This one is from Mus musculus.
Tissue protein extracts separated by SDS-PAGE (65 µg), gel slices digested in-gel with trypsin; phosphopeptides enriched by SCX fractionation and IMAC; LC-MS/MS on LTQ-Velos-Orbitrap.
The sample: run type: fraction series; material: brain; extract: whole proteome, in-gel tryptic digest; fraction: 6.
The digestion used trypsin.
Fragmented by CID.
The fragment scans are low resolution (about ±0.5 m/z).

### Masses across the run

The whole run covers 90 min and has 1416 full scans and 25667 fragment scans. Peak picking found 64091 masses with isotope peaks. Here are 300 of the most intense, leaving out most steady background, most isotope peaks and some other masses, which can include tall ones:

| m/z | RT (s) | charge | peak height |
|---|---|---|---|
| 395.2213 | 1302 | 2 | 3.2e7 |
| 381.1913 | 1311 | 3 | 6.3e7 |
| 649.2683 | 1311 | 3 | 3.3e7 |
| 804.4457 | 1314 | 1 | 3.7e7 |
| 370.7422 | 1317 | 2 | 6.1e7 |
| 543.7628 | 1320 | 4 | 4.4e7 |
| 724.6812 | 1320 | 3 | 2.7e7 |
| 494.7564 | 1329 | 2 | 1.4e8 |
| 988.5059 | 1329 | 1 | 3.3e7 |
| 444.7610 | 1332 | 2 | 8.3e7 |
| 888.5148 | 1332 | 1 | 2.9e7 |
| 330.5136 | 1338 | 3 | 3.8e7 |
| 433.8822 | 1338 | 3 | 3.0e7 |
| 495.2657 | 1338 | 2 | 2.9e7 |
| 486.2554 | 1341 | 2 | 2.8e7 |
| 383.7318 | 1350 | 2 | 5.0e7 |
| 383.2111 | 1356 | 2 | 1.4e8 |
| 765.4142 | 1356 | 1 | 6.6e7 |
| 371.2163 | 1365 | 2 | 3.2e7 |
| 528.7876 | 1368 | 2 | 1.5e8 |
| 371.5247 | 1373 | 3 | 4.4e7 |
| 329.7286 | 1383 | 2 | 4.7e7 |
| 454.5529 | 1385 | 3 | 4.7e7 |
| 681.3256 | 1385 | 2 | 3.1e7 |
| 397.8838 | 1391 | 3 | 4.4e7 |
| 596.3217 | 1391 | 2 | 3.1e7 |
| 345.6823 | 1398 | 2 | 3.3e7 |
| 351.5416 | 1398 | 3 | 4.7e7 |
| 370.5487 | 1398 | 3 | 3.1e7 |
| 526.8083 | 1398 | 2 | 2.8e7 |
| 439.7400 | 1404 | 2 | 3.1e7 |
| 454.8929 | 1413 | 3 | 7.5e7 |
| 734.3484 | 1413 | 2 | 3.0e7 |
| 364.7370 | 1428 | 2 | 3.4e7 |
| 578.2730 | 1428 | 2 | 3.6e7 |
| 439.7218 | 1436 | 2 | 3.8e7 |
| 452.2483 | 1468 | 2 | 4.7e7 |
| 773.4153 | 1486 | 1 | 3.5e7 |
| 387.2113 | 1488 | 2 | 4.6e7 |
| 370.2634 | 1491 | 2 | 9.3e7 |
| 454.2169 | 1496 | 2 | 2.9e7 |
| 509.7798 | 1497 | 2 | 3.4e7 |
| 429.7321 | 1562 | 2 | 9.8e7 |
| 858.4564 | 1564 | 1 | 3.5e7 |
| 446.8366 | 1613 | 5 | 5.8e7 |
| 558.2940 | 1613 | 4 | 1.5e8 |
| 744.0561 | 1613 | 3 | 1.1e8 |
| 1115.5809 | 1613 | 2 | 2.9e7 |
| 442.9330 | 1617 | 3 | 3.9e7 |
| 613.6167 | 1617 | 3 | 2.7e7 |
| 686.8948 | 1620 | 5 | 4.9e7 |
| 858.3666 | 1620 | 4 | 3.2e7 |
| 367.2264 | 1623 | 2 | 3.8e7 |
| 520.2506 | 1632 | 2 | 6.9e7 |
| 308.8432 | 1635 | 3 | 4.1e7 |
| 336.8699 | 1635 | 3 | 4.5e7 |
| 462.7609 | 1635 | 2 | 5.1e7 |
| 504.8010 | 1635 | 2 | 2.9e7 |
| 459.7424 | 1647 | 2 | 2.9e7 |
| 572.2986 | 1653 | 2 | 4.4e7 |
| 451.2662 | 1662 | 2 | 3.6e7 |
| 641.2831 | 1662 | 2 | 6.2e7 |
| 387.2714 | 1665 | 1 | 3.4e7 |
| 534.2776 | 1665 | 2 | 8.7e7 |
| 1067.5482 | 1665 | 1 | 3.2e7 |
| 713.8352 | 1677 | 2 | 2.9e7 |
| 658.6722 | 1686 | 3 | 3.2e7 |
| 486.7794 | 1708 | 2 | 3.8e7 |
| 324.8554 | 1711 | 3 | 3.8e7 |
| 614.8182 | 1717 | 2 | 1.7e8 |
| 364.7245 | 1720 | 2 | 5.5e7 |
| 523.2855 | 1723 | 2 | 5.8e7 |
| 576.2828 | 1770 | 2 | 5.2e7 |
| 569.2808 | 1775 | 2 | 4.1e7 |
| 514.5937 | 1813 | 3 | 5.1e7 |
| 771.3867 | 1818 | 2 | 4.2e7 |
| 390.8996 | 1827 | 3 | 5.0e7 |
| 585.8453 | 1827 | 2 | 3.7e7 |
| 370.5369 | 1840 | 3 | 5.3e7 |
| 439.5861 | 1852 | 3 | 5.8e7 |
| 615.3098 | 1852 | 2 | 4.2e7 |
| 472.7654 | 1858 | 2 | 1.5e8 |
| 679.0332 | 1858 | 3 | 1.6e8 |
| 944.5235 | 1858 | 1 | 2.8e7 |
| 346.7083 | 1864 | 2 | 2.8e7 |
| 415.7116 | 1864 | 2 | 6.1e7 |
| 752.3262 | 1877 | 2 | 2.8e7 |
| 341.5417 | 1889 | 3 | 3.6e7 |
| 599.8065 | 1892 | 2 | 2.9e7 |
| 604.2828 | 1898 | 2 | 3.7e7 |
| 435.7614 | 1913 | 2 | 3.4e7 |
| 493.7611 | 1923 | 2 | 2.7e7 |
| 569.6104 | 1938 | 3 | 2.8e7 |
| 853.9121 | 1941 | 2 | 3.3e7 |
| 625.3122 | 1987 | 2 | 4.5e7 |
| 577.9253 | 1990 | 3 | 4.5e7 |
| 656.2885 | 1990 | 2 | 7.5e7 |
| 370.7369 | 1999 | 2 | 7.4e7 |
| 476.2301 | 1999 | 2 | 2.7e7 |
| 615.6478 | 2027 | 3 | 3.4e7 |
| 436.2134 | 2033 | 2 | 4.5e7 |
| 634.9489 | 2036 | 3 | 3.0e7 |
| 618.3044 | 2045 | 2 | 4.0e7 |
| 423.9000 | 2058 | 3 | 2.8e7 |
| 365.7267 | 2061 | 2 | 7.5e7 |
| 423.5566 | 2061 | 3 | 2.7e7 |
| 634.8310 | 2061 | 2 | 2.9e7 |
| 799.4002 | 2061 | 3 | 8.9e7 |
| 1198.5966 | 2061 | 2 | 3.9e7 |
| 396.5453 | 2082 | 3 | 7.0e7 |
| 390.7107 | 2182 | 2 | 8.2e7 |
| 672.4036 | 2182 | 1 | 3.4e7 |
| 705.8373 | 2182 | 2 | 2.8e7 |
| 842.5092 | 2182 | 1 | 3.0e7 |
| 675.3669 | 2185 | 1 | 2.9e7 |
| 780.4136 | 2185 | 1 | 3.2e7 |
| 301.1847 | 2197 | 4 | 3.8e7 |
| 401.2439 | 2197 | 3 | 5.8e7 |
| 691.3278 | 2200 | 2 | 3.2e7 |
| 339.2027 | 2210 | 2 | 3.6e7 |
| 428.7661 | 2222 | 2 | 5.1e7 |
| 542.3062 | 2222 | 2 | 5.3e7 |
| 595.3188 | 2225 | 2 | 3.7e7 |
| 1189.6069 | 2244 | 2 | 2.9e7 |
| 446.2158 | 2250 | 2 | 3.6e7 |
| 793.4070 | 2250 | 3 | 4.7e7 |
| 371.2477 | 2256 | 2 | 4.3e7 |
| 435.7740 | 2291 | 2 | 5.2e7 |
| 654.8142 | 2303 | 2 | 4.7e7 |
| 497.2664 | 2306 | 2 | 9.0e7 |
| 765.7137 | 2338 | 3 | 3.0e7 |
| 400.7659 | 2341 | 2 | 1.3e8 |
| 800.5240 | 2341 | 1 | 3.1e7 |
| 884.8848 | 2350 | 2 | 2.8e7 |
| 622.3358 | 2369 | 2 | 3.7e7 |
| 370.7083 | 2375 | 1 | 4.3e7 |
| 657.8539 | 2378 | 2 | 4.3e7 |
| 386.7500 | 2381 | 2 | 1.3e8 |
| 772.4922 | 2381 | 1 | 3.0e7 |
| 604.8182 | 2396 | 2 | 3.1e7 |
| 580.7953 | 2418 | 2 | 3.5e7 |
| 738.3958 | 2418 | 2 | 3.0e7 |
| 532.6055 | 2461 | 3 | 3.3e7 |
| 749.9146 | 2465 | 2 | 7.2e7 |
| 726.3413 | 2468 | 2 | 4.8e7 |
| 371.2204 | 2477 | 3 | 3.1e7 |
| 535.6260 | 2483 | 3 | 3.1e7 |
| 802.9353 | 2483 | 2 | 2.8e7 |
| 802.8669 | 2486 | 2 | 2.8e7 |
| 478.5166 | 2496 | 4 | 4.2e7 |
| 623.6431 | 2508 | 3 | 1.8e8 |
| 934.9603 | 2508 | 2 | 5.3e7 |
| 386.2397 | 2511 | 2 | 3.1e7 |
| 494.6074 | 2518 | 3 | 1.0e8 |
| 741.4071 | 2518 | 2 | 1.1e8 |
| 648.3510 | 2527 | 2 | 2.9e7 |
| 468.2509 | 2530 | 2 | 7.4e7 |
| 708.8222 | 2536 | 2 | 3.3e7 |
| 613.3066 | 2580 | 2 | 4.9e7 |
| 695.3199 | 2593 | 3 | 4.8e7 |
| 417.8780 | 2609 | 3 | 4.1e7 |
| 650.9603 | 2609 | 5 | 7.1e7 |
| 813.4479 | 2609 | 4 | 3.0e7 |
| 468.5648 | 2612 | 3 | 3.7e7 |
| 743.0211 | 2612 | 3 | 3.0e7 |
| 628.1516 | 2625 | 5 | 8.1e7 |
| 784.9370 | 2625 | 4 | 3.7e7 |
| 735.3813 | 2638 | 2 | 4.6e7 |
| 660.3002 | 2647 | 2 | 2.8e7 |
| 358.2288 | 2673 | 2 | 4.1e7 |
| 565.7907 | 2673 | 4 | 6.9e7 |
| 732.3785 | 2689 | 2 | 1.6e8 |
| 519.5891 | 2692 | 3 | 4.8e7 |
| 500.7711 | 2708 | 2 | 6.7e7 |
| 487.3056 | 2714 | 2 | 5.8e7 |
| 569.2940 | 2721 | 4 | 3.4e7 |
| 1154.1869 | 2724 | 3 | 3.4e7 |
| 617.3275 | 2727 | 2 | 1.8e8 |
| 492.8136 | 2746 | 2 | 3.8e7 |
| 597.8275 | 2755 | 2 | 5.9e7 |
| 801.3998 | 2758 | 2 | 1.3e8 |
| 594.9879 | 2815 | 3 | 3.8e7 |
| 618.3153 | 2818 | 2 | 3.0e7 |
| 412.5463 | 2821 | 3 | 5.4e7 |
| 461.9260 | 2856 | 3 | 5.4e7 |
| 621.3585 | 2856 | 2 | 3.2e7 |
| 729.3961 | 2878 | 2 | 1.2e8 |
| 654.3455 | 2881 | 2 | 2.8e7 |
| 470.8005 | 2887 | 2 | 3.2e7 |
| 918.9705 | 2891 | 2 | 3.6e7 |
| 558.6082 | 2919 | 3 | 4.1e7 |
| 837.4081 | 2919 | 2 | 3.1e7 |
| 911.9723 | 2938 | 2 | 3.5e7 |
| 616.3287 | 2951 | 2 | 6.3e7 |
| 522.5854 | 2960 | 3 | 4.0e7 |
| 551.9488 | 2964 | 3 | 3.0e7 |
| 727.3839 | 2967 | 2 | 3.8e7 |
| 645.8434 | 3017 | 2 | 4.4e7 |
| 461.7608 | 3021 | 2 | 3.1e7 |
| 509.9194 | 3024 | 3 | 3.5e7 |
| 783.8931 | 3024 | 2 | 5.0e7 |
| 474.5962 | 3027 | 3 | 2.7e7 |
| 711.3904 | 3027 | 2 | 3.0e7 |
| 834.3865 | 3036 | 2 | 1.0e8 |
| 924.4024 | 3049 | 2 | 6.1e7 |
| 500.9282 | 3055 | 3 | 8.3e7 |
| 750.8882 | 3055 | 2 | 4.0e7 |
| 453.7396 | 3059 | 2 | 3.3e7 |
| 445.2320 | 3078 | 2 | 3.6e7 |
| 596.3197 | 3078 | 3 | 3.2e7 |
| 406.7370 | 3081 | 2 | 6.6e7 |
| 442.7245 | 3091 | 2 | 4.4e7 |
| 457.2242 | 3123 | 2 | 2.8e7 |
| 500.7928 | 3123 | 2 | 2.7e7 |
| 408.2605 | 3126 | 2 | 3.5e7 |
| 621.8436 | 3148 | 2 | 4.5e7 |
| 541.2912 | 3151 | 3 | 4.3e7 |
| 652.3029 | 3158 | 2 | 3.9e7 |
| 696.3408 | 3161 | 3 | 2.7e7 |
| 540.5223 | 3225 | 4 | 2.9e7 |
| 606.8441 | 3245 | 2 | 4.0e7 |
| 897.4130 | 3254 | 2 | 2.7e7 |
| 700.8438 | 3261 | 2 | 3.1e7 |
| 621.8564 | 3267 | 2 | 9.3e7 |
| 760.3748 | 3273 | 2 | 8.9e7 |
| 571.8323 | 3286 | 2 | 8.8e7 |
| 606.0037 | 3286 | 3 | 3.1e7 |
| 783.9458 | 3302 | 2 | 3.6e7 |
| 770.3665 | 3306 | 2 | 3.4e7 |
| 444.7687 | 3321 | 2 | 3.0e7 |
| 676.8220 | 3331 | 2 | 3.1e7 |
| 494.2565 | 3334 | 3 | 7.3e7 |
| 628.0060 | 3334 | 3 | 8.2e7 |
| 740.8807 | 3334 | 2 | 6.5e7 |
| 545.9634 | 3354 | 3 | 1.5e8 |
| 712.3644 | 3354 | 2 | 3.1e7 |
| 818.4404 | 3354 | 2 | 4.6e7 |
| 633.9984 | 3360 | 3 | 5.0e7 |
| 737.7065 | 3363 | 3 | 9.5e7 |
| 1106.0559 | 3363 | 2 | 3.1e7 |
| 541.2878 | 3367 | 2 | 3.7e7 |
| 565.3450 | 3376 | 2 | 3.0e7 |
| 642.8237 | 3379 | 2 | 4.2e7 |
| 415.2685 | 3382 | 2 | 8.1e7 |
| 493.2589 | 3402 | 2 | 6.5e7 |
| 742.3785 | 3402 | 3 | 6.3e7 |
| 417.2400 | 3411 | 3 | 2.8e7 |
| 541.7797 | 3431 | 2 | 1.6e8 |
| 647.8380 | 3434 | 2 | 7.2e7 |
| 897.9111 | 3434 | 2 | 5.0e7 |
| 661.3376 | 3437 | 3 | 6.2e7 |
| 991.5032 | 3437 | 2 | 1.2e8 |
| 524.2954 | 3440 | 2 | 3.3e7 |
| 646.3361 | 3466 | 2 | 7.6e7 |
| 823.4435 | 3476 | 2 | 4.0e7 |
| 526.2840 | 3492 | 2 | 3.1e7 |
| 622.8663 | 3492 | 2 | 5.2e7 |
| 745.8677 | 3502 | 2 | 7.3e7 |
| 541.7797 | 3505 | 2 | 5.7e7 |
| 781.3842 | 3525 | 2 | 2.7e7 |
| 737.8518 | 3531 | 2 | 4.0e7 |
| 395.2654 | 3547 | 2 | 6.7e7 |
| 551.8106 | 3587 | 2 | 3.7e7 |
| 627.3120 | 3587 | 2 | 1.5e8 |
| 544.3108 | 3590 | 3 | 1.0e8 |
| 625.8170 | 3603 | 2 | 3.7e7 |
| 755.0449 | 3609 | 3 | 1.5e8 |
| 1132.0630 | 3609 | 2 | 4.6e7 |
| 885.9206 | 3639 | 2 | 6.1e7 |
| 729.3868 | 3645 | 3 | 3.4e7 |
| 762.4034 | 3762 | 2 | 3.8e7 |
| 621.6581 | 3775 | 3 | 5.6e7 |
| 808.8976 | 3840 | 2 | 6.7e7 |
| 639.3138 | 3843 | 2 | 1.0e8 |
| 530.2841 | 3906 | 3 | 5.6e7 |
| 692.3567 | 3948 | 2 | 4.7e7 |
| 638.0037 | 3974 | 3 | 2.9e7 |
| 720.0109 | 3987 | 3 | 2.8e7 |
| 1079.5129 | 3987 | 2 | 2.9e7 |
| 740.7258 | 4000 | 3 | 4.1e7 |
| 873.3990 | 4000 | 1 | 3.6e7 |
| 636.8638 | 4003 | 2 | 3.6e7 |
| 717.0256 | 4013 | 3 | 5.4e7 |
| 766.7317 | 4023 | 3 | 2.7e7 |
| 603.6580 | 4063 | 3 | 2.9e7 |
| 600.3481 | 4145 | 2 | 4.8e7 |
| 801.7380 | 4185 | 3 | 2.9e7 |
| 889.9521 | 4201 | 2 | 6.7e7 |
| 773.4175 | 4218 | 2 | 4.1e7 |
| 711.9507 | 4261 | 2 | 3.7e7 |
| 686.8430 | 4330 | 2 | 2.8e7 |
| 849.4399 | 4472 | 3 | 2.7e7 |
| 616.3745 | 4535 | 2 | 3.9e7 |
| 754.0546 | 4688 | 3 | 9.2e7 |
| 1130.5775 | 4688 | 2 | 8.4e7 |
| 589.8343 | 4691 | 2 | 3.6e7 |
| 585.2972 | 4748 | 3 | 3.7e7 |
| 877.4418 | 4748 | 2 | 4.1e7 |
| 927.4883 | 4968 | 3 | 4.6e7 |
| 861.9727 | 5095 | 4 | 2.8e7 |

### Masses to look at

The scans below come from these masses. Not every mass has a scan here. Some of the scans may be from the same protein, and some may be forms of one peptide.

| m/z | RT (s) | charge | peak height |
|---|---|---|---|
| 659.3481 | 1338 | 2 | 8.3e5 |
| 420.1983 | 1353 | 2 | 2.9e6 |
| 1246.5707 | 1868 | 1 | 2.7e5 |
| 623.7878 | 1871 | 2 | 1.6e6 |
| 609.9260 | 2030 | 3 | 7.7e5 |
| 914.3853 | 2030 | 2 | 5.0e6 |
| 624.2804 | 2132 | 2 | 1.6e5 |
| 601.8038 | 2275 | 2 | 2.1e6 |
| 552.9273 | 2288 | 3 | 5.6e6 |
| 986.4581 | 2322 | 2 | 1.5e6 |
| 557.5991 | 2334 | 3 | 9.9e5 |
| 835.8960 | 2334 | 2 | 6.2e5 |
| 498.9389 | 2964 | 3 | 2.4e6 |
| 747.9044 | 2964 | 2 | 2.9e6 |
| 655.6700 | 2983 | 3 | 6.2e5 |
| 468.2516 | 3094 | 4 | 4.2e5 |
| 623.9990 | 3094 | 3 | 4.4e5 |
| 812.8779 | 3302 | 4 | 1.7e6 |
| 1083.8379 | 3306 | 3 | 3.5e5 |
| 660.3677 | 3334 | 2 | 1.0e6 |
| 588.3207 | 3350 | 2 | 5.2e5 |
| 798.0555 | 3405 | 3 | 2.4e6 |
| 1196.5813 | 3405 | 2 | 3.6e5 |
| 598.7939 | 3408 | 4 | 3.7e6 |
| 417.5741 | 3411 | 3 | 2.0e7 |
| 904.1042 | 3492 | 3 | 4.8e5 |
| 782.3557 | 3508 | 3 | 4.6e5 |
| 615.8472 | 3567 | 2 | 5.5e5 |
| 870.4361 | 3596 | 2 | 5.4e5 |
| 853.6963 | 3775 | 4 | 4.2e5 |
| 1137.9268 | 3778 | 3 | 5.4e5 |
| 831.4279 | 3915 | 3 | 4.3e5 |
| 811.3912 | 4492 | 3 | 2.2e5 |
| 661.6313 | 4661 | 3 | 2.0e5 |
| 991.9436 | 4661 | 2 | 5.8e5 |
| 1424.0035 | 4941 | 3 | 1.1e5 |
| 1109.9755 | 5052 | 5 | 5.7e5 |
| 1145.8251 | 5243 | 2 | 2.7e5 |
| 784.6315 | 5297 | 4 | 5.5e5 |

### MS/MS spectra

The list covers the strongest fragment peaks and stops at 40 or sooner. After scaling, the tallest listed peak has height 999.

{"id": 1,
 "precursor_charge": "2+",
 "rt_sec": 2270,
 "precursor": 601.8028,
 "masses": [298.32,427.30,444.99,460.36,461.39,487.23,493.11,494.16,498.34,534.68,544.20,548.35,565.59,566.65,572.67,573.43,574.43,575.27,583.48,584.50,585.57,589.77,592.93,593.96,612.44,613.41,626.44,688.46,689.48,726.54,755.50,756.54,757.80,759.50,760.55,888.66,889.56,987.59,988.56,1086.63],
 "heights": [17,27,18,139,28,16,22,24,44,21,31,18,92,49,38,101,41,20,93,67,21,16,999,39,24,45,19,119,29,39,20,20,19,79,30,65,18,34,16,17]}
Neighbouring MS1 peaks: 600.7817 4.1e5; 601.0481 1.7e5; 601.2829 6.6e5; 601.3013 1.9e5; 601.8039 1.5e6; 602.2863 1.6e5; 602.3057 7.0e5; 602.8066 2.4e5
Rank 1: DAQEEWRLR - probable
Peak assignments:
parent-18^2	592.93
b5	573.43
y6	888.66
y4-17	613.41
b5 iso1	574.43
y4-18	612.44
y6 iso1	889.56

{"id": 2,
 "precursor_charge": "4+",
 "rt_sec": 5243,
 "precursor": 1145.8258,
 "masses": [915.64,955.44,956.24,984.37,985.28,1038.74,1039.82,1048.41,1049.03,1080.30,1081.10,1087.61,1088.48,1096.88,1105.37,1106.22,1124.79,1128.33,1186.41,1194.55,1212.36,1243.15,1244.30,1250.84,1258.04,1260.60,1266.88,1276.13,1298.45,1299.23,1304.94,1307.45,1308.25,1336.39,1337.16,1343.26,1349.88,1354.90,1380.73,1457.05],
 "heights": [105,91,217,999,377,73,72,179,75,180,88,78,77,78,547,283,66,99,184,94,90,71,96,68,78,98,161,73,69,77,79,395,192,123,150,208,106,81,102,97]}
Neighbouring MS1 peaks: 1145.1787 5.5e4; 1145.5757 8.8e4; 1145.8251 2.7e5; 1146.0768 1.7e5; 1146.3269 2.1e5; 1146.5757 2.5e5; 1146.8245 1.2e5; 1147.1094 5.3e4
Rank 1: LVEVLDDPNEDHLYMVFELVNQGPVMEVPTLKPLSEDQAR via the M+1 peak - uncertain; else LVEVLDDPNEDHLYMVFELVN[Deamidated]QGPVMEVPTLKPLSEDQAR - outside chance; else LVEVLDDPNEDHLYMVFELVNQ[Deamidated]GPVMEVPTLKPLSEDQAR - outside chance; else LVEVLDDPN[Deamidated]EDHLYMVFELVNQGPVMEVPTLKPLSEDQAR - outside chance
Peak assignments under the best match:
y18^2	984.37
y20^2	1105.37
b22^2	1307.45
b20^2	1186.41
b18^2	1080.30
y23-18^2	1266.88
y8	915.64
y36^3	1380.73
y12	1354.90
b21^2	1243.15
b10	1124.79

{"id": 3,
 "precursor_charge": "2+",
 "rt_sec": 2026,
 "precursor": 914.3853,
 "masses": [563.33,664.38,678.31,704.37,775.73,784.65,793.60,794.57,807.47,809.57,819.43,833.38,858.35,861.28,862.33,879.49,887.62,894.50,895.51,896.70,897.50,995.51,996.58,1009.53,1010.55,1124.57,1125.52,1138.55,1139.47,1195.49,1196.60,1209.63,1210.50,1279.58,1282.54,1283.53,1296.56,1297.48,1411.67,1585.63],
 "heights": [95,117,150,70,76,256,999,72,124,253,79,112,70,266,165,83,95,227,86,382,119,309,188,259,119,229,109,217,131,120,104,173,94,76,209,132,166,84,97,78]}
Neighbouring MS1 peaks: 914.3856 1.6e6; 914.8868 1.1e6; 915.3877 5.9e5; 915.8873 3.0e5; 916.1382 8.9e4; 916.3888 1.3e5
Rank 1: IEC[Propionamide]ESAETTEDC[Carbamidomethyl]IEK - probable
Peak assignments:
y13^2 or y6	793.60
y8	995.51
y9	1124.57
y7	894.50
y11	1282.54
y8 iso1	996.58
y11 iso1	1283.53
y10	1195.49
y5	664.38
b7	833.38
y9 iso1	1125.52
y10 iso1	1196.60
y12	1411.67
y7 iso1	895.51
y13	1585.63
b11	1279.58
b6	704.37

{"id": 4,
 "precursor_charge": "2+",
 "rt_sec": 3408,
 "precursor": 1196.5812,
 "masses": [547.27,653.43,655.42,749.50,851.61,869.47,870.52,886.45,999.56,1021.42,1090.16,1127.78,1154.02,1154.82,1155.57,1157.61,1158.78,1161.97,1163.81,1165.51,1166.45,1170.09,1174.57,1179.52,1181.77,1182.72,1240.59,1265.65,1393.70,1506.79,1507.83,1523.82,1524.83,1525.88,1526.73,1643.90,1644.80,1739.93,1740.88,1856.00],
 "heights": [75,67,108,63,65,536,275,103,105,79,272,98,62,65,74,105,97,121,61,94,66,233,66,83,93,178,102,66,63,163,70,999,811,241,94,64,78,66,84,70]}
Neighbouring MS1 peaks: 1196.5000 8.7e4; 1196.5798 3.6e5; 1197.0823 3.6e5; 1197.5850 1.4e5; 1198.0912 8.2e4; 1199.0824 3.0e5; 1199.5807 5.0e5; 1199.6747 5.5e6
Rank 1: TLHWDTDPSVLQLHSDSDLGR - probable
Peak assignments:
y14	1523.82
y14 iso1	1524.83
b7	869.47
b7 iso1	870.52
b13	1506.79
y9	999.56
y8	886.45
y11	1240.59
y16 iso1	1740.88
b14 iso1	1644.80
y5	547.27
b13 iso1	1507.83
b5	653.43
b11	1265.65
y16	1739.93
b14	1643.90
b12	1393.70
y7	749.50

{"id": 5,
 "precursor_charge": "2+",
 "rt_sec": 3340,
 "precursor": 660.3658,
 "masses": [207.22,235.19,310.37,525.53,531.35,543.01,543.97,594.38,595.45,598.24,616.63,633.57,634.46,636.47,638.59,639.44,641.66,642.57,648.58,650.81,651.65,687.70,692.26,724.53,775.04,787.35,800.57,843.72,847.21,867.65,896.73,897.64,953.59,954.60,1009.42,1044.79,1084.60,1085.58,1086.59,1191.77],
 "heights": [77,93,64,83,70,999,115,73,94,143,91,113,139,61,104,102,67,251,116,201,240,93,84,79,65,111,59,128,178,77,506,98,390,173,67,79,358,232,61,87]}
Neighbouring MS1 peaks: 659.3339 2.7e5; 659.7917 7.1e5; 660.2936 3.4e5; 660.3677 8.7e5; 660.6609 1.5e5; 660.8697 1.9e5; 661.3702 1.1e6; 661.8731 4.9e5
Rank 1: KFDELLQLASR - probable
Peak assignments:
parent-18^2	651.65
b5	633.57
y6	687.70
y10	1191.77
y9	1044.79
y7	800.57

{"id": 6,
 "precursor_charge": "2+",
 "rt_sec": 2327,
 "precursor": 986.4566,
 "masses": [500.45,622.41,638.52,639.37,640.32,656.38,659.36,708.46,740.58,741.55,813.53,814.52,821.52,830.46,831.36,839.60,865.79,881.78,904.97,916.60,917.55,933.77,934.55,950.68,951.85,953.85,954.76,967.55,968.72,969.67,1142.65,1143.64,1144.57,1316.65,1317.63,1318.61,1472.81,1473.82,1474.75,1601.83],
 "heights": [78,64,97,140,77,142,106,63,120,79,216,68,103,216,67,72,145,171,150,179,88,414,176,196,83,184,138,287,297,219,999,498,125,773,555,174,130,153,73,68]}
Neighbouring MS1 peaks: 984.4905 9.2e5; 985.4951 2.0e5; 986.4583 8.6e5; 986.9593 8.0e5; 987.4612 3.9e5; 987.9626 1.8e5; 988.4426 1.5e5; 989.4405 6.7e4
Rank 1: NQQEGVC[Propionamide]PEGSIDNSPVK - uncertain
Peak assignments:
y11	1142.65
y12	1316.65
y12 iso1	1317.63
y11 iso1	1143.64
b7-17	813.53
b7	830.46
y9	916.60
y16^2	865.79
b6	656.38
b6-17	639.37
y14	1472.81
y6	659.36
b6-18	638.52
y9 iso1	917.55
b4	500.45
b6-17 iso1	640.32
y15	1601.83
b7-17 iso1	814.52
b7 iso1	831.36
y13^2	708.46

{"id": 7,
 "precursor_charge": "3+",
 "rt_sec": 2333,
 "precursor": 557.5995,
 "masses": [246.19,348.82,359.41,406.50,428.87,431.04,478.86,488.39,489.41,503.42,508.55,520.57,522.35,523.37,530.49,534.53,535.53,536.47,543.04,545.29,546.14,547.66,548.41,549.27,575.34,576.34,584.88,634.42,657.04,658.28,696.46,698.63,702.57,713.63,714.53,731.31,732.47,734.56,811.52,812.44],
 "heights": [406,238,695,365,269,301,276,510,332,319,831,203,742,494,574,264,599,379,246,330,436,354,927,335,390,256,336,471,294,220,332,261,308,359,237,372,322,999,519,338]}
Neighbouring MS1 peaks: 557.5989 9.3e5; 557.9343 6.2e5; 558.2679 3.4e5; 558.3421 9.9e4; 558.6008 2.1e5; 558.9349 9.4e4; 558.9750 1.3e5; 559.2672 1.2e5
Rank 1: KPVDQYEDC[Propionamide]YLAR - probable
Peak assignments:
y4	522.35
y3	359.41
y6	811.52
b8^2	488.39
y2	246.19
b9^2	575.34
b6	731.31
y6^2	406.50
b11^2	713.63
y6 iso1	812.44
y5	696.46
b7^2	431.04
b10^2	657.04
y5^2	348.82

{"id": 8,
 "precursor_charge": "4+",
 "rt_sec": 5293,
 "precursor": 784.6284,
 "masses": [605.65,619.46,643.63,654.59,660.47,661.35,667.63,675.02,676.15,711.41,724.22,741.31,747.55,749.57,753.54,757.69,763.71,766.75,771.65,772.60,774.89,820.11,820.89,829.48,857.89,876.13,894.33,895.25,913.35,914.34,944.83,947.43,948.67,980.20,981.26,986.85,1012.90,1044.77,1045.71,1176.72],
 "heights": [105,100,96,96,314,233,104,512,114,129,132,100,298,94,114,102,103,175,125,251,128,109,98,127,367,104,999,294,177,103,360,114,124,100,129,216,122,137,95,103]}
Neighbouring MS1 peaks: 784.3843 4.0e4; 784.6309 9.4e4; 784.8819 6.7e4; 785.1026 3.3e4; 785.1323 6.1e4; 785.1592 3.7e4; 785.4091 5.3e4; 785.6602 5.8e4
Rank 1: MGMEAVMALLEATPDTPAC[Carbamidomethyl]VVSLSGNQSVR via the M+1 peak - outside chance; else MGMEAVMALLEATPDTPAC[Carbamidomethyl]VVSLSGN[Deamidated]QSVR - outside chance; else MGMEAVMALLEATPDTPAC[Carbamidomethyl]VVSLSGNQ[Deamidated]SVR - outside chance
Peak assignments under the best match:
y17^2	894.33
b13^2	675.02
y18^2	944.83
y6	660.47
y7	747.55
y20^2	1044.77
y9	947.43
b11	1176.72
b6	619.46
y19^2	980.20

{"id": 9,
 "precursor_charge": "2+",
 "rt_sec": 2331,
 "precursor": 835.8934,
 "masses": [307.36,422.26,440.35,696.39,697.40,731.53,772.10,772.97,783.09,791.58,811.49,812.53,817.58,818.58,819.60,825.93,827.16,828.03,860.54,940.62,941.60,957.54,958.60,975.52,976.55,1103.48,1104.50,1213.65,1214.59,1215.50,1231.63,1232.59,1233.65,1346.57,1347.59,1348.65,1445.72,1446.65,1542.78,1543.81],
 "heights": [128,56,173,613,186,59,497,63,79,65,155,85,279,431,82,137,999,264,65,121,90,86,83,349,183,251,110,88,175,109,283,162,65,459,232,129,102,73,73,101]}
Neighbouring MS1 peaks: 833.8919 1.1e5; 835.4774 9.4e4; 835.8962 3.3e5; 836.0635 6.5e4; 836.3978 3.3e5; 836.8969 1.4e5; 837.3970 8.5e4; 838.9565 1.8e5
The same neutral mass as scan 7, at another charge and at about the same time. Shared peaks include scan 7's b6, y5 and y6.
Rank 1: KPVDQYEDC[Propionamide]YLAR - favoured
Peak assignments:
parent-18^2	827.16
y5	696.39
y12^2	772.10
y10	1346.57
b8	975.52
y9	1231.63
y8	1103.48
y10 iso1	1347.59
y5 iso1	697.40
b8 iso1	976.55
y9-17	1214.59
b4	440.35
y9 iso1	1232.59
y6	811.49
b3-18	307.36
y7	940.62
y8 iso1	1104.50
y9-17 iso1	1215.50
y11	1445.72
y7 iso1	941.60
y9-18	1213.65
b8-18	957.54
y6 iso1	812.53
y11 iso1	1446.65
y12	1542.78
b7	860.54
b6	731.53
b4-18	422.26

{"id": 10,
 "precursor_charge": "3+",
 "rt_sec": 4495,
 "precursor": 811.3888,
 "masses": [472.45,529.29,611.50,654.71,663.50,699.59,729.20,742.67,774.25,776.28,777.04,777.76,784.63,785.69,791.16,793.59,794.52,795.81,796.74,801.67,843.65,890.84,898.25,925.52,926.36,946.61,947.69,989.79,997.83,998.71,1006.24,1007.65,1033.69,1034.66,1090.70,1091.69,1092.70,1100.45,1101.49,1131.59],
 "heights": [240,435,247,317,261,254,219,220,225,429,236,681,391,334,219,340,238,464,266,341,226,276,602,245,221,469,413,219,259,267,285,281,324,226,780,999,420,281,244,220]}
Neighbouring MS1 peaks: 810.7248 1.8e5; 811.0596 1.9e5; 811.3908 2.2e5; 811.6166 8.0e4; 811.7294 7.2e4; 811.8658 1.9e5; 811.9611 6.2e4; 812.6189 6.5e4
Rank 1: AC[Carbamidomethyl]WSLGNAYVSMGSPAQALTFAK via the M+2 peak - probable
Peak assignments:
y11	1090.70
y9	946.61
y10	1033.69
y13^2	654.71
y21^2	1100.45
b17^2	890.84
b13^2	699.59
y12^2	611.50
y10 iso1	1034.66

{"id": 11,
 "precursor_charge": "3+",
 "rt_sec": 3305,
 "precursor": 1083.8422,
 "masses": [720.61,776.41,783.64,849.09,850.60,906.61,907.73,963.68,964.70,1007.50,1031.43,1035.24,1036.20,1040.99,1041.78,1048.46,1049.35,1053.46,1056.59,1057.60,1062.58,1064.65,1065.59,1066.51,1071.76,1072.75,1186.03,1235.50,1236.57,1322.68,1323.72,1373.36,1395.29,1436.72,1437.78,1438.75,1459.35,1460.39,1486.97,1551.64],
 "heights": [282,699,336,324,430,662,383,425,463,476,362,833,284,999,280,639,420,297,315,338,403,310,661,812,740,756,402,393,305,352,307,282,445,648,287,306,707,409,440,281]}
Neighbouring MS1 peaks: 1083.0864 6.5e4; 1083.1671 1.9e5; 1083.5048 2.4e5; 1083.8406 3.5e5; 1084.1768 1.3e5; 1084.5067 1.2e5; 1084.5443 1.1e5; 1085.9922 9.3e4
Rank 1: KFTQC[Carbamidomethyl]NVEEYHDFLNSGGGAC[Carbamidomethyl]LFNKPSK via the M+2 peak - favoured; else KFTQC[Carbamidomethyl]N[Deamidated]VEEYHDFLNSGGGAC[Carbamidomethyl]LFNKPSK via the M+1 peak - outside chance
Peak assignments under the best match:
b25^2	1459.35
b12^2	776.41
y17^2 or b14^2	906.61
y14 or b11	1436.72
b8	1007.50
b24^2	1395.29
y26^2	1486.97
b15^2	963.68
y21^2	1186.03
y12 or y22^2	1235.50
y13	1322.68
y16^2	849.09
y19^2	1056.59
y9	1064.65
y13 iso1	1323.72
y6	720.61
b12	1551.64

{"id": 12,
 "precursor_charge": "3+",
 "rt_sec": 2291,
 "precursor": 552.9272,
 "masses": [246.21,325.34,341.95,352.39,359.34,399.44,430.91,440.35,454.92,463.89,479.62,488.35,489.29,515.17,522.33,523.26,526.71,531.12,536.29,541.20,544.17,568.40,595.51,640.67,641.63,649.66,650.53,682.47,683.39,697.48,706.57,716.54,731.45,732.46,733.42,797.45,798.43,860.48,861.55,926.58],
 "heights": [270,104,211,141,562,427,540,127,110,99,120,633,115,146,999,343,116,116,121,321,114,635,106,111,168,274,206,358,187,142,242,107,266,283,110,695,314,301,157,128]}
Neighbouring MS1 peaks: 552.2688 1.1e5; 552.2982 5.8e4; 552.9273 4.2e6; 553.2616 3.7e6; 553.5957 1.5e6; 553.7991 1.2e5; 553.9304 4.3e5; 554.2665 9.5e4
Against scan 7, the neutral mass is about 14.02 Da lighter. Shared peaks include scan 7's b6, b7^2, b8^2, y2, y3 and y4. Moved by the same mass, divided by the ion's charge: that scan's b11^2 to 706.57, y5 to 682.47, y5^2 to 341.95, y6 to 797.45, y6^2 to 399.44.
Rank 1: KPVDQYEDC[Carbamidomethyl]YLAR - secure
Peak assignments:
y4	522.33
y6	797.45
b5 or b9^2	568.40
b8^2	488.35
y3	359.34
b7^2	430.91
y6^2	399.44
y5	682.47
y4 iso1	523.26
y6 iso1	798.43
b7	860.48
y2	246.21
b6	731.45
b11^2	706.57
y5^2	341.95
y5 iso1	683.39
b7 iso1	861.55
b11-18^2	697.48
y7	926.58
b4	440.35
y8-18^2	536.29
y7-18^2	454.92
y11^2	716.54
b3	325.34
y7^2	463.89

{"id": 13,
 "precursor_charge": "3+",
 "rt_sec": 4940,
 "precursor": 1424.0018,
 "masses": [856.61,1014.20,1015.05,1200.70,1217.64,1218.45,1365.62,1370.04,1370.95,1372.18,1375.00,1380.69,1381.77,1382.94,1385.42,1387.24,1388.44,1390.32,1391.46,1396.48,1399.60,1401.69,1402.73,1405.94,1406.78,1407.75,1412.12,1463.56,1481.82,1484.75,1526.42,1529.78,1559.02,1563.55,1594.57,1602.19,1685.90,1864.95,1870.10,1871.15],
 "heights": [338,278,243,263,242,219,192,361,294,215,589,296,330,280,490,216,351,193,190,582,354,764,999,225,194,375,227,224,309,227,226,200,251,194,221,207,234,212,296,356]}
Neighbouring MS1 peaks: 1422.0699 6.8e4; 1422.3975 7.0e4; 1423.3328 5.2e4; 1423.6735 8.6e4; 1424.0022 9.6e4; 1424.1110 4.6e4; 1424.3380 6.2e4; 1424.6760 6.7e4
Rank 1: ISESTAQNYAHLTIAGLVGSIDNDFC[Carbamidomethyl]GTDM[Oxidation]TIGTDSALHR via the M+2 peak - uncertain
Peak assignments:
y26^2	1370.04
b18 iso1	1871.15
y8	856.61
b26-18^2	1380.69
b18	1870.10
y18^2	1014.20
y11	1217.64
b29^2	1526.42
y11 iso1	1218.45
y30^2	1602.19
b14	1529.78
b39^3	1365.62

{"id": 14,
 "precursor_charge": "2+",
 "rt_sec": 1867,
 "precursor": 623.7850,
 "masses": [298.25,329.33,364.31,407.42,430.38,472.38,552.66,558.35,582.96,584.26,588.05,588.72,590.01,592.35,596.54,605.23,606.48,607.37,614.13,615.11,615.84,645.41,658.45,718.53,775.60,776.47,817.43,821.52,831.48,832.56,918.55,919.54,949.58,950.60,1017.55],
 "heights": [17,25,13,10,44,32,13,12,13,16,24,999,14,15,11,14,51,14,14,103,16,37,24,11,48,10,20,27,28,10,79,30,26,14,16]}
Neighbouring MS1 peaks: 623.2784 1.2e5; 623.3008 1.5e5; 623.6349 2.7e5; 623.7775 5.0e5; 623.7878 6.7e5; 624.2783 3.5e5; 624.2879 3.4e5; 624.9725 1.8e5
Rank 1: NDVSWSQPGEK - probable
Peak assignments:
parent-18^2	615.11
y8	918.55
y4	430.38
y6	645.41
y8 iso1	919.54
y7	831.48
b3	329.33
b7	817.43
y7 iso1	832.56

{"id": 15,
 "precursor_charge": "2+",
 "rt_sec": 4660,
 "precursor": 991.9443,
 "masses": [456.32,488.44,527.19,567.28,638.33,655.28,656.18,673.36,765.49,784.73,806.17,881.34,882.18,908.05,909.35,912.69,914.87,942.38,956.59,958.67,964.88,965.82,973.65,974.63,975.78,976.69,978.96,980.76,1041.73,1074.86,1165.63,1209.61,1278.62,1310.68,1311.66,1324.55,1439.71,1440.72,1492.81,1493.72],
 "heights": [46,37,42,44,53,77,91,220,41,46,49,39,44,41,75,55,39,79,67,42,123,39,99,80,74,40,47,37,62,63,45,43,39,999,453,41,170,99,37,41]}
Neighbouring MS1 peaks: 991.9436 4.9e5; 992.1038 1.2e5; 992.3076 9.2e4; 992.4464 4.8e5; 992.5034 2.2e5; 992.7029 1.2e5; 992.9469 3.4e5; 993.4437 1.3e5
Rank 1: GDGDAQEPGDEFFNMLIK - probable
Peak assignments:
y11	1310.68
y11 iso1	1311.66
b7	673.36
y12	1439.71
y12 iso1	1440.72
y11^2 or b7-17	656.18
b10	942.38
b7-18	655.28
y8	1041.73
y7	912.69
b6-17	527.19
y6	765.49

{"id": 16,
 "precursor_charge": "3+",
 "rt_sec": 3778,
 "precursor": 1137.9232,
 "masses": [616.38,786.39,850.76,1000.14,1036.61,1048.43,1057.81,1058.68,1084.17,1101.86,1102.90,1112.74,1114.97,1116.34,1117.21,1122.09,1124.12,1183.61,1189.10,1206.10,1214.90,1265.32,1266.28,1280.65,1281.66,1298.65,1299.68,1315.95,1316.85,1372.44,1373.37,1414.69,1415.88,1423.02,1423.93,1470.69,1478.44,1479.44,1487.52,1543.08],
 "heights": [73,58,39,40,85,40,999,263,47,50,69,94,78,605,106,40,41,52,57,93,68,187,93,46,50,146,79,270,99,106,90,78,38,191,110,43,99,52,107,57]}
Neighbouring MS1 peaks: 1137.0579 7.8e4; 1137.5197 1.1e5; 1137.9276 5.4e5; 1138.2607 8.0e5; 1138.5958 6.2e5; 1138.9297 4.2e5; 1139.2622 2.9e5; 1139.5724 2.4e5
Rank 1: PLTQQTLTTQADPSTEERPPALPLPLPGGEEK - probable
Peak assignments:
y20^2	1057.81
y25^2	1315.95
y27^2	1423.02
y24^2	1265.32
b12	1298.65
y26^2	1372.44
b10	1112.74
y23-17^2 or y23-18^2	1206.10
y10	1036.61
y21^2	1114.97
y6	616.38
y23^2	1214.90
b22^2	1189.10
b11	1183.61
b12-17	1281.66
b12-18	1280.65
y16^2	850.76

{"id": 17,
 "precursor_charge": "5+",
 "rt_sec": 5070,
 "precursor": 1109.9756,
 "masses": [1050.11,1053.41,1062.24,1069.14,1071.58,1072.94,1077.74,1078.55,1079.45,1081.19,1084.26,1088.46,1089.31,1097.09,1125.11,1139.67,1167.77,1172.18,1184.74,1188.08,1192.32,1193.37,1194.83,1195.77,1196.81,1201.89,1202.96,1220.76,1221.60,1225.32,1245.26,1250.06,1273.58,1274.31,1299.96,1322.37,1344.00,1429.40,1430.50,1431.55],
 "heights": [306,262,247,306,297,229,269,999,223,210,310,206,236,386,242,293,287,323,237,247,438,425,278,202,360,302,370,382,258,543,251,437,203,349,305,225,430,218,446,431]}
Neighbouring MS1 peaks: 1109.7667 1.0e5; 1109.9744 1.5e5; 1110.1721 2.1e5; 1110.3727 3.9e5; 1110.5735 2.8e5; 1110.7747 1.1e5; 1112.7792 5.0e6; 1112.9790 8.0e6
Rank 1: no confident match

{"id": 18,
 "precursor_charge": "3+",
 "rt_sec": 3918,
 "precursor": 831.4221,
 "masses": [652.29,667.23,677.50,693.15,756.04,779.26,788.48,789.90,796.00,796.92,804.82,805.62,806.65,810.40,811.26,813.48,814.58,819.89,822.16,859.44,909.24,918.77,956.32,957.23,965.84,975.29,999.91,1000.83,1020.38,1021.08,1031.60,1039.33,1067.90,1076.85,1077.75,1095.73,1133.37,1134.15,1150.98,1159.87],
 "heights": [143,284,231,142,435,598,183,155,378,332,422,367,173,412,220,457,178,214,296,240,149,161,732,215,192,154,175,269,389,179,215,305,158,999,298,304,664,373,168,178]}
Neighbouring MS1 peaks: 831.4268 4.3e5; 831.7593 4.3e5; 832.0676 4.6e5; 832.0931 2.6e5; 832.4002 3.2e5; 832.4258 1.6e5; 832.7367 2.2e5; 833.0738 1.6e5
Rank 1: NLILKPGGSLDGM[Oxidation]DM[Oxidation]LQNFLQR - secure
Peak assignments:
y19^2	1076.85
y17^2	956.32
y20^2	1133.37
y20^3	756.04
y18^2	1020.38
b19^2	1039.33
b20^2	1095.73
y5	677.50
b18^2	965.84
b21^2	1159.87
y11^2	693.15

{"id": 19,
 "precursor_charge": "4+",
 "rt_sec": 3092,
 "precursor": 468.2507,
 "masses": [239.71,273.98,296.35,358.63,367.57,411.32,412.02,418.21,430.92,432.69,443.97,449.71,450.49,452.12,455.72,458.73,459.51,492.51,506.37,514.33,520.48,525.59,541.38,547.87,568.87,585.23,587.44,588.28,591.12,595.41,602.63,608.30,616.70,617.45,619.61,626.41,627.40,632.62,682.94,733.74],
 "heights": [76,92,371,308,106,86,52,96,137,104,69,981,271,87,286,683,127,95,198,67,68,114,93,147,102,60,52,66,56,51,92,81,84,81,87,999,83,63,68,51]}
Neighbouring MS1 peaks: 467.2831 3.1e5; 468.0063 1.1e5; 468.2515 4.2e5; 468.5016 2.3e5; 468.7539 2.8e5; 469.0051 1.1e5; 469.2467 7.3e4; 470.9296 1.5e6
Rank 1: VIHGVIN[Deamidated]SFVHVEQYK - probable; else VIHGVINSFVHVEQ[Deamidated]YK - outside chance
Peak assignments under the best match:
y10^2	626.41
y11^3	455.72
b5	506.37
y8^2 or b10-18^2	525.59
y9^2	568.87
y10^3	418.21
b8^2	411.32
y11^2	682.94
y15^3	591.12

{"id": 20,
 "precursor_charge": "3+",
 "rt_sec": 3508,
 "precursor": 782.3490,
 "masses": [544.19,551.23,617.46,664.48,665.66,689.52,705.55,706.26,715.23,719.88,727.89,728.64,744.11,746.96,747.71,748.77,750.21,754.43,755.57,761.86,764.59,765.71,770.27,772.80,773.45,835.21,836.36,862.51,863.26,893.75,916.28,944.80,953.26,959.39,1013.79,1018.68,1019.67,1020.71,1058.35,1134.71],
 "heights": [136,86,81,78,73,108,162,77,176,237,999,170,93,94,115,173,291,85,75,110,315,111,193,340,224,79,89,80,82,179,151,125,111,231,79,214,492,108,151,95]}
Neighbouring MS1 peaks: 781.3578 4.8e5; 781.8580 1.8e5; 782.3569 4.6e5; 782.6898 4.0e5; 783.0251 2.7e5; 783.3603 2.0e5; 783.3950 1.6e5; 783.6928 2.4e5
Rank 1: unassigned

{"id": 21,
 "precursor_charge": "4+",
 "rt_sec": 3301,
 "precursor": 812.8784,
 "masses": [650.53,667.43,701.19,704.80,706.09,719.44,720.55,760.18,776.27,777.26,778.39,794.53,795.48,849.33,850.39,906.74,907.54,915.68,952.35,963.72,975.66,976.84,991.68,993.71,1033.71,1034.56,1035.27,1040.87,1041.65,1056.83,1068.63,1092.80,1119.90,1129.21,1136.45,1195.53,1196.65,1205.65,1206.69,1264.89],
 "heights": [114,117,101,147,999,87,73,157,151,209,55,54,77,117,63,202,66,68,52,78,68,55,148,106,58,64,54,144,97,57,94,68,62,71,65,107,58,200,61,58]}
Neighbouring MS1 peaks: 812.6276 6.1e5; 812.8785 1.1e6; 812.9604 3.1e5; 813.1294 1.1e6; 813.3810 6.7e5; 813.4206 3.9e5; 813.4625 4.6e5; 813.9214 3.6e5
Rank 1: KFTQC[Carbamidomethyl]NVEEYHDFLNSGGGAC[Carbamidomethyl]LFNKPSK via the M+1 peak - outside chance; else KFTQC[Carbamidomethyl]NVEEYHDFLN[Deamidated]SGGGAC[Carbamidomethyl]LFNKPSK - outside chance; else KFTQC[Carbamidomethyl]N[Deamidated]VEEYHDFLNSGGGAC[Carbamidomethyl]LFNKPSK - outside chance; else KFTQC[Carbamidomethyl]NVEEYHDFLNSGGGAC[Carbamidomethyl]LFN[Deamidated]KPSK - outside chance
Peak assignments under the best match:
y17^2 or b14^2	906.74
b12^2	776.27
y26^3	991.68
y19^3	704.80
y27^3	1040.87
y16^2	849.33
b10^2 or y18^3	650.53
y8	993.71
b15^2	963.72
b9	1136.45
y19^2	1056.83

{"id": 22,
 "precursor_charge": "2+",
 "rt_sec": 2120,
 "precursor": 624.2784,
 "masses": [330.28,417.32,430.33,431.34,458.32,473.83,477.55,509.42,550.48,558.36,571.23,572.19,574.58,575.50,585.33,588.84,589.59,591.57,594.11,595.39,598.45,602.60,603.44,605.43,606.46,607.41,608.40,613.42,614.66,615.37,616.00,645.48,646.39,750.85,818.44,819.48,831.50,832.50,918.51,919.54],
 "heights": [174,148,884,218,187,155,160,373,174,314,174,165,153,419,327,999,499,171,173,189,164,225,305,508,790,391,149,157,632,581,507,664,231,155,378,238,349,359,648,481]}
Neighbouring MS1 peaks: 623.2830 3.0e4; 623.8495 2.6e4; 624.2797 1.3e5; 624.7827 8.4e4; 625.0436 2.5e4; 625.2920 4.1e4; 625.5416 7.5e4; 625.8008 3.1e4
Against scan 14, the neutral mass is about 0.99 Da heavier. The peaks in common include scan 14's y4, y6, y7 and y8.
Rank 1: N[Deamidated]DVSWSQPGEK - secure
Peak assignments:
y4	430.33
y6	645.48
y8	918.51
parent-18^2	615.37
y8 iso1	919.54
b7	818.44
y9^2	509.42
y7	831.50
b5-18	585.33
y5	558.36
b5	603.44
b7 iso1	819.48
y6 iso1	646.39
y4 iso1	431.34
b3	330.28
b4	417.32

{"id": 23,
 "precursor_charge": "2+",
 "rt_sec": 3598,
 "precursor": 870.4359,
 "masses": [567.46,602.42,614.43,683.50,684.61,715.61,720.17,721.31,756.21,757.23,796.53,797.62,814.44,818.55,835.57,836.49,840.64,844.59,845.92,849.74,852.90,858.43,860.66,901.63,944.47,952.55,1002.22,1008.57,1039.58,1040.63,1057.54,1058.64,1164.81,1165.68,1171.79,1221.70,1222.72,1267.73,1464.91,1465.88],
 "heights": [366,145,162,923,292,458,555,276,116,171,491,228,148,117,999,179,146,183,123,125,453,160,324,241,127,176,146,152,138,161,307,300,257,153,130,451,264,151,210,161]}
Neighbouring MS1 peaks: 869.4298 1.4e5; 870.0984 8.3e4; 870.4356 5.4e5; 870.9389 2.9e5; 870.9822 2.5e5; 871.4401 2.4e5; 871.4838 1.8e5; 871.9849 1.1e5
Rank 1: FQDQGPDGVLPLYYK - secure
Peak assignments:
y5	683.50
y6	796.53
y11	1221.70
b10	1057.54
y5 iso1	684.61
y11 iso1	1222.72
y10	1164.81
y6 iso1	797.62
y13	1464.91
y8	952.55
b10-17	1040.63
y13 iso1	1465.88
y10 iso1	1165.68
b12	1267.73
b10-18	1039.58
b9	944.47

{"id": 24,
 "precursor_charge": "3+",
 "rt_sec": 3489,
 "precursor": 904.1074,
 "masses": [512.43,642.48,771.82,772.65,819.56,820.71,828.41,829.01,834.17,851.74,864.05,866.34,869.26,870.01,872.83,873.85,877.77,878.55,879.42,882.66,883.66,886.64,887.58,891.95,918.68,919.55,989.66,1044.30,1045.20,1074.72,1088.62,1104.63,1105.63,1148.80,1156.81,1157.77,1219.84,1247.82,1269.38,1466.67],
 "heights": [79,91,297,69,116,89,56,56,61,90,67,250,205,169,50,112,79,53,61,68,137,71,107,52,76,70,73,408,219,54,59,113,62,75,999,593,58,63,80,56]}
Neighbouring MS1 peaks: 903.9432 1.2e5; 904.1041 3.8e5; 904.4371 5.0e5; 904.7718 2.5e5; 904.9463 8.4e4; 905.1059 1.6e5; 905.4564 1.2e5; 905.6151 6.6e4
Rank 1: DLGIPKPFGPQVEEEC[Carbamidomethyl]C[Carbamidomethyl]LETHVR - uncertain
Peak assignments:
y19^2	1156.81
y17^2	1044.30
y12-18^2 or y19^3	771.82
y4	512.43
y21^3	828.41

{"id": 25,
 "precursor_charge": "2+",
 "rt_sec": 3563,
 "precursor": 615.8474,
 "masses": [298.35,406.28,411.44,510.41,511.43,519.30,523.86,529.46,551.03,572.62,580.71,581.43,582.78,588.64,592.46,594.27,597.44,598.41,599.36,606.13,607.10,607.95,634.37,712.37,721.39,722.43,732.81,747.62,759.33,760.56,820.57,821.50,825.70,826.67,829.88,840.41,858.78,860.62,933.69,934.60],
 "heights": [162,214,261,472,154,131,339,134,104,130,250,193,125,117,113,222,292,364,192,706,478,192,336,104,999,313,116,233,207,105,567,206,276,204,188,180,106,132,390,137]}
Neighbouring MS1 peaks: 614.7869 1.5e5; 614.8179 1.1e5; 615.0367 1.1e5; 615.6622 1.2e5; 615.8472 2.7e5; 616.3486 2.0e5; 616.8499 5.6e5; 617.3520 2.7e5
Rank 1: ALILVSDLC[Carbamidomethyl]AR - secure
Peak assignments:
y6	721.39
y7	820.57
b5	510.41
y8	933.69
y9^2	523.86
y5	634.37
y6 iso1	722.43
b6	597.44
b8	825.70
b4	411.44
y10^2	580.71
y3	406.28
y7 iso1	821.50
b3	298.35
b5 iso1	511.43
y8 iso1	934.60
y4	519.30
b7	712.37

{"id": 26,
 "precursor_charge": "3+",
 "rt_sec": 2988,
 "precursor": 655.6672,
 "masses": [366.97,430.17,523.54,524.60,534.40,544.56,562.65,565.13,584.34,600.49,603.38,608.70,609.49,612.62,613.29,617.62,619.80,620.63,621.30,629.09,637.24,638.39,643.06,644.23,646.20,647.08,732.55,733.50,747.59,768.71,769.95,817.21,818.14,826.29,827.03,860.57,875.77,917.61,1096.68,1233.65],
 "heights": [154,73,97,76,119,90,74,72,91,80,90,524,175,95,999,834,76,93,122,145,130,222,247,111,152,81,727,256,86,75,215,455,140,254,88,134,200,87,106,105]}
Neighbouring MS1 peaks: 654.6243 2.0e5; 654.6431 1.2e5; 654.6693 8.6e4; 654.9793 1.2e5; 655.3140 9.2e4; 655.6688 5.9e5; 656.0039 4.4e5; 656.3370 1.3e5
Rank 1: TNVLGH[Carbamidomethyl]LQQGGAPTPFDR - outside chance
Peak assignments:
b12^2	617.62
y6	732.55
b12-18^2	608.70
y15-18^2	817.21
y6 iso1	733.50
y15^2	826.29
y16^2	875.77
y6^2	366.97
y8	860.57
y4	534.40
b12	1233.65
y10^2	523.54
y16^3	584.34
b10-18^2	544.56
y9	917.61

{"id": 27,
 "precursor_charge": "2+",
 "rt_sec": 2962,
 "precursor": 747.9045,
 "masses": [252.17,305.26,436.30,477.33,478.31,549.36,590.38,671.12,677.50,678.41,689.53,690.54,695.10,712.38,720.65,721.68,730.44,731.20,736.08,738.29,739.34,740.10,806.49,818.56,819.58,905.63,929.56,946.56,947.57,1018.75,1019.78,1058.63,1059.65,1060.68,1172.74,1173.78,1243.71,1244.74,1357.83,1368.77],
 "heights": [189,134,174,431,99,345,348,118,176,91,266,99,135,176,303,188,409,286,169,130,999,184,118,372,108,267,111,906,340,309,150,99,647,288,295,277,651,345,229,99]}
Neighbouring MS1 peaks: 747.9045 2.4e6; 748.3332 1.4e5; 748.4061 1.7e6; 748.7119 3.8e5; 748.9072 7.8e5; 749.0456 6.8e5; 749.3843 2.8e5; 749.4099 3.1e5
Rank 1: HNALIQEVISQSR - secure
Peak assignments:
parent-18^2	739.34
y8	946.56
y11	1243.71
y9	1059.65
y4	477.33
y7	818.56
y5	590.38
b5	549.36
y11 iso1	1244.74
y8 iso1	947.57
b9	1018.75
y10	1172.74
y9 iso1	1060.68
y10 iso1	1173.78
b8	905.63
y6	689.53
y12	1357.83
b2	252.17
b6	677.50
b4	436.30
b9 iso1	1019.78
b3-18	305.26
b7	806.49
y8-17	929.56
y7 iso1	819.58
y6 iso1	690.54
y4 iso1	478.31
b6 iso1	678.41

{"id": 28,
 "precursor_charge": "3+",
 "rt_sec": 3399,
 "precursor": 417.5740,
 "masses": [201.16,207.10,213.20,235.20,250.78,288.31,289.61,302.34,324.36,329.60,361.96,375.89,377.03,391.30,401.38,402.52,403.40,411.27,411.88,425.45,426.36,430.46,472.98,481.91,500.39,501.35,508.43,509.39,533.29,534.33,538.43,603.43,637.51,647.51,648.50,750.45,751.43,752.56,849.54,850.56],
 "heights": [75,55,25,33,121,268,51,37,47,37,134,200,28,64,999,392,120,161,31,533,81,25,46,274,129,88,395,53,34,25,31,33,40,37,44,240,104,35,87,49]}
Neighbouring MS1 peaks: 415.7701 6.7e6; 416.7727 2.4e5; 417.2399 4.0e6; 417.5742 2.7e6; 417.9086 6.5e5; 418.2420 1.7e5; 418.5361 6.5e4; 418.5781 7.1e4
Rank 1: SFRPDFVLIR via the M+1 peak - probable; else LWTVFLGKMR - outside chance
Peak assignments under the best match:
y3	401.38
b7^2	425.45
y8^2	508.43
b8^2	481.91
y2	288.31
b6	750.45
b6^2	375.89
parent-18^3	411.27
y4	500.39
y4^2	250.78
b6 iso1	751.43
b7	849.54
b3	391.30
a2	207.10
b7 iso1	850.56
y5^2	324.36
b8-18^2	472.98
y5	647.51
b5^2	302.34
b5	603.43
b2	235.20
b9^2	538.43
y7^2	430.46

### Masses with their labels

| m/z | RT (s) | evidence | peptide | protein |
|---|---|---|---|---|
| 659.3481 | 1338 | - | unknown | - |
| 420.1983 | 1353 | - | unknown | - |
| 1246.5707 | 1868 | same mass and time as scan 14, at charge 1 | NDVSWSQPGEK | Picalm |
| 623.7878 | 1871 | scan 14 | NDVSWSQPGEK | Picalm |
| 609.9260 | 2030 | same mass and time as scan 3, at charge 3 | IEC[Propionamide]ESAETTEDC[Carbamidomethyl]IEK | Tf |
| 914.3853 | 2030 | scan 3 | IEC[Propionamide]ESAETTEDC[Carbamidomethyl]IEK | Tf |
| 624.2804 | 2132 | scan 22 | N[Deamidated]DVSWSQPGEK | Picalm |
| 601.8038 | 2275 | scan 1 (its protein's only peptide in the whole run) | DAQEEWRLR | Lrrc18 (rests on one peptide) |
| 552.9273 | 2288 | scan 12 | KPVDQYEDC[Carbamidomethyl]YLAR | Tf |
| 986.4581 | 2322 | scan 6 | NQQEGVC[Propionamide]PEGSIDNSPVK (only a guess) | Tf, if the peptide is right |
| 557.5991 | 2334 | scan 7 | KPVDQYEDC[Propionamide]YLAR | Tf |
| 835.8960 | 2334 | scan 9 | KPVDQYEDC[Propionamide]YLAR (uncertain) | Tf, if the peptide is right |
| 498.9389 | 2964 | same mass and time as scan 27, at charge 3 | HNALIQEVISQSR | Cul2 |
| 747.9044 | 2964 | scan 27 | HNALIQEVISQSR | Cul2 |
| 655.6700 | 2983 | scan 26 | TNVLGH[Carbamidomethyl]LQQGGAPTPFDR (only a guess) | Pfkl, if the peptide is right |
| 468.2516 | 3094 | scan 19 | VIHGVIN[Deamidated]SFVHVEQYK (site uncertain) | Cul2 |
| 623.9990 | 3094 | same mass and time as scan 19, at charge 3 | VIHGVIN[Deamidated]SFVHVEQYK (site uncertain) | Cul2 |
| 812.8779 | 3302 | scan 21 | KFTQC[Carbamidomethyl]NVEEYHDFLNSGGGAC[Carbamidomethyl]LFNKPSK via the M+1 peak (only a guess) | Adam22, if the peptide is right |
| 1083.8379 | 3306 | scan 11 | KFTQC[Carbamidomethyl]NVEEYHDFLNSGGGAC[Carbamidomethyl]LFNKPSK via the M+2 peak (uncertain) | Adam22 |
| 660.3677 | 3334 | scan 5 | KFDELLQLASR | Pank4 |
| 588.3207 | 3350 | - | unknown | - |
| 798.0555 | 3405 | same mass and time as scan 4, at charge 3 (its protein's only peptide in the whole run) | TLHWDTDPSVLQLHSDSDLGR | Dync1i2 (rests on one peptide) |
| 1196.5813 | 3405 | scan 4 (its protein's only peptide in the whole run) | TLHWDTDPSVLQLHSDSDLGR | Dync1i2 (rests on one peptide) |
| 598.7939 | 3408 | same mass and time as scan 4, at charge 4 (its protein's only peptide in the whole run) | TLHWDTDPSVLQLHSDSDLGR | Dync1i2 (rests on one peptide) |
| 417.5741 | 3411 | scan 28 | SFRPDFVLIR via the M+1 peak | Syn2 |
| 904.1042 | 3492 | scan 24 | DLGIPKPFGPQVEEEC[Carbamidomethyl]C[Carbamidomethyl]LETHVR (uncertain) | Padi2, if the peptide is right |
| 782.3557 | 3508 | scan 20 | unknown | - |
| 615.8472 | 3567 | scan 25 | ALILVSDLC[Carbamidomethyl]AR | Syt3 |
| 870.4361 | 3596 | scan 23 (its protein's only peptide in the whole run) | FQDQGPDGVLPLYYK | Hlcs (rests on one peptide) |
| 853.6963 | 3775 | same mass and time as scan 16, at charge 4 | PLTQQTLTTQADPSTEERPPALPLPLPGGEEK | Syt3 |
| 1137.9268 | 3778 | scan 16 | PLTQQTLTTQADPSTEERPPALPLPLPGGEEK | Syt3 |
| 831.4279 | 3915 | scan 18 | NLILKPGGSLDGM[Oxidation]DM[Oxidation]LQNFLQR | Nln |
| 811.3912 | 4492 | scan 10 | AC[Carbamidomethyl]WSLGNAYVSMGSPAQALTFAK via the M+2 peak | Gpsm1 |
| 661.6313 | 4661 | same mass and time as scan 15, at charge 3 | GDGDAQEPGDEFFNMLIK | Gpsm1 |
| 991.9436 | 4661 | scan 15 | GDGDAQEPGDEFFNMLIK | Gpsm1 |
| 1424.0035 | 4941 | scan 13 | ISESTAQNYAHLTIAGLVGSIDNDFC[Carbamidomethyl]GTDM[Oxidation]TIGTDSALHR via the M+2 peak (uncertain) | Pfkl, if the peptide is right |
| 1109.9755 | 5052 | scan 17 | unknown | - |
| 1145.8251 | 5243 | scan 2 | LVEVLDDPNEDHLYMVFELVNQGPVMEVPTLKPLSEDQAR via the M+1 peak (only a guess) | Camkk2, if the peptide is right |
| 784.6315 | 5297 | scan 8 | MGMEAVMALLEATPDTPAC[Carbamidomethyl]VVSLSGNQSVR via the M+1 peak (only a guess) | Pfkl, if the peptide is right |

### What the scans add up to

- Scans 3, 7 and 12: 2 peptides of Serotransferrin (Tf, Q921I1). These scans cover residues 252-264 and 384-398 of its 697 residues. Scans 6 and 9 may belong here too.
- Scans 10 and 15: 2 peptides of G-protein-signaling modulator 1 (Gpsm1, Q6IR34). These scans cover residues 328-350 and 586-603 of its 673 residues.
- Scans 16 and 25: 2 peptides of Synaptotagmin-3 (Syt3, O35681). These scans cover residues 13-23 and 234-265 of its 587 residues.
- Scans 19 and 27: 2 peptides of Cullin-2 (Cul2, Q9D4H8). These scans cover residues 180-195 and 696-708 of its 745 residues.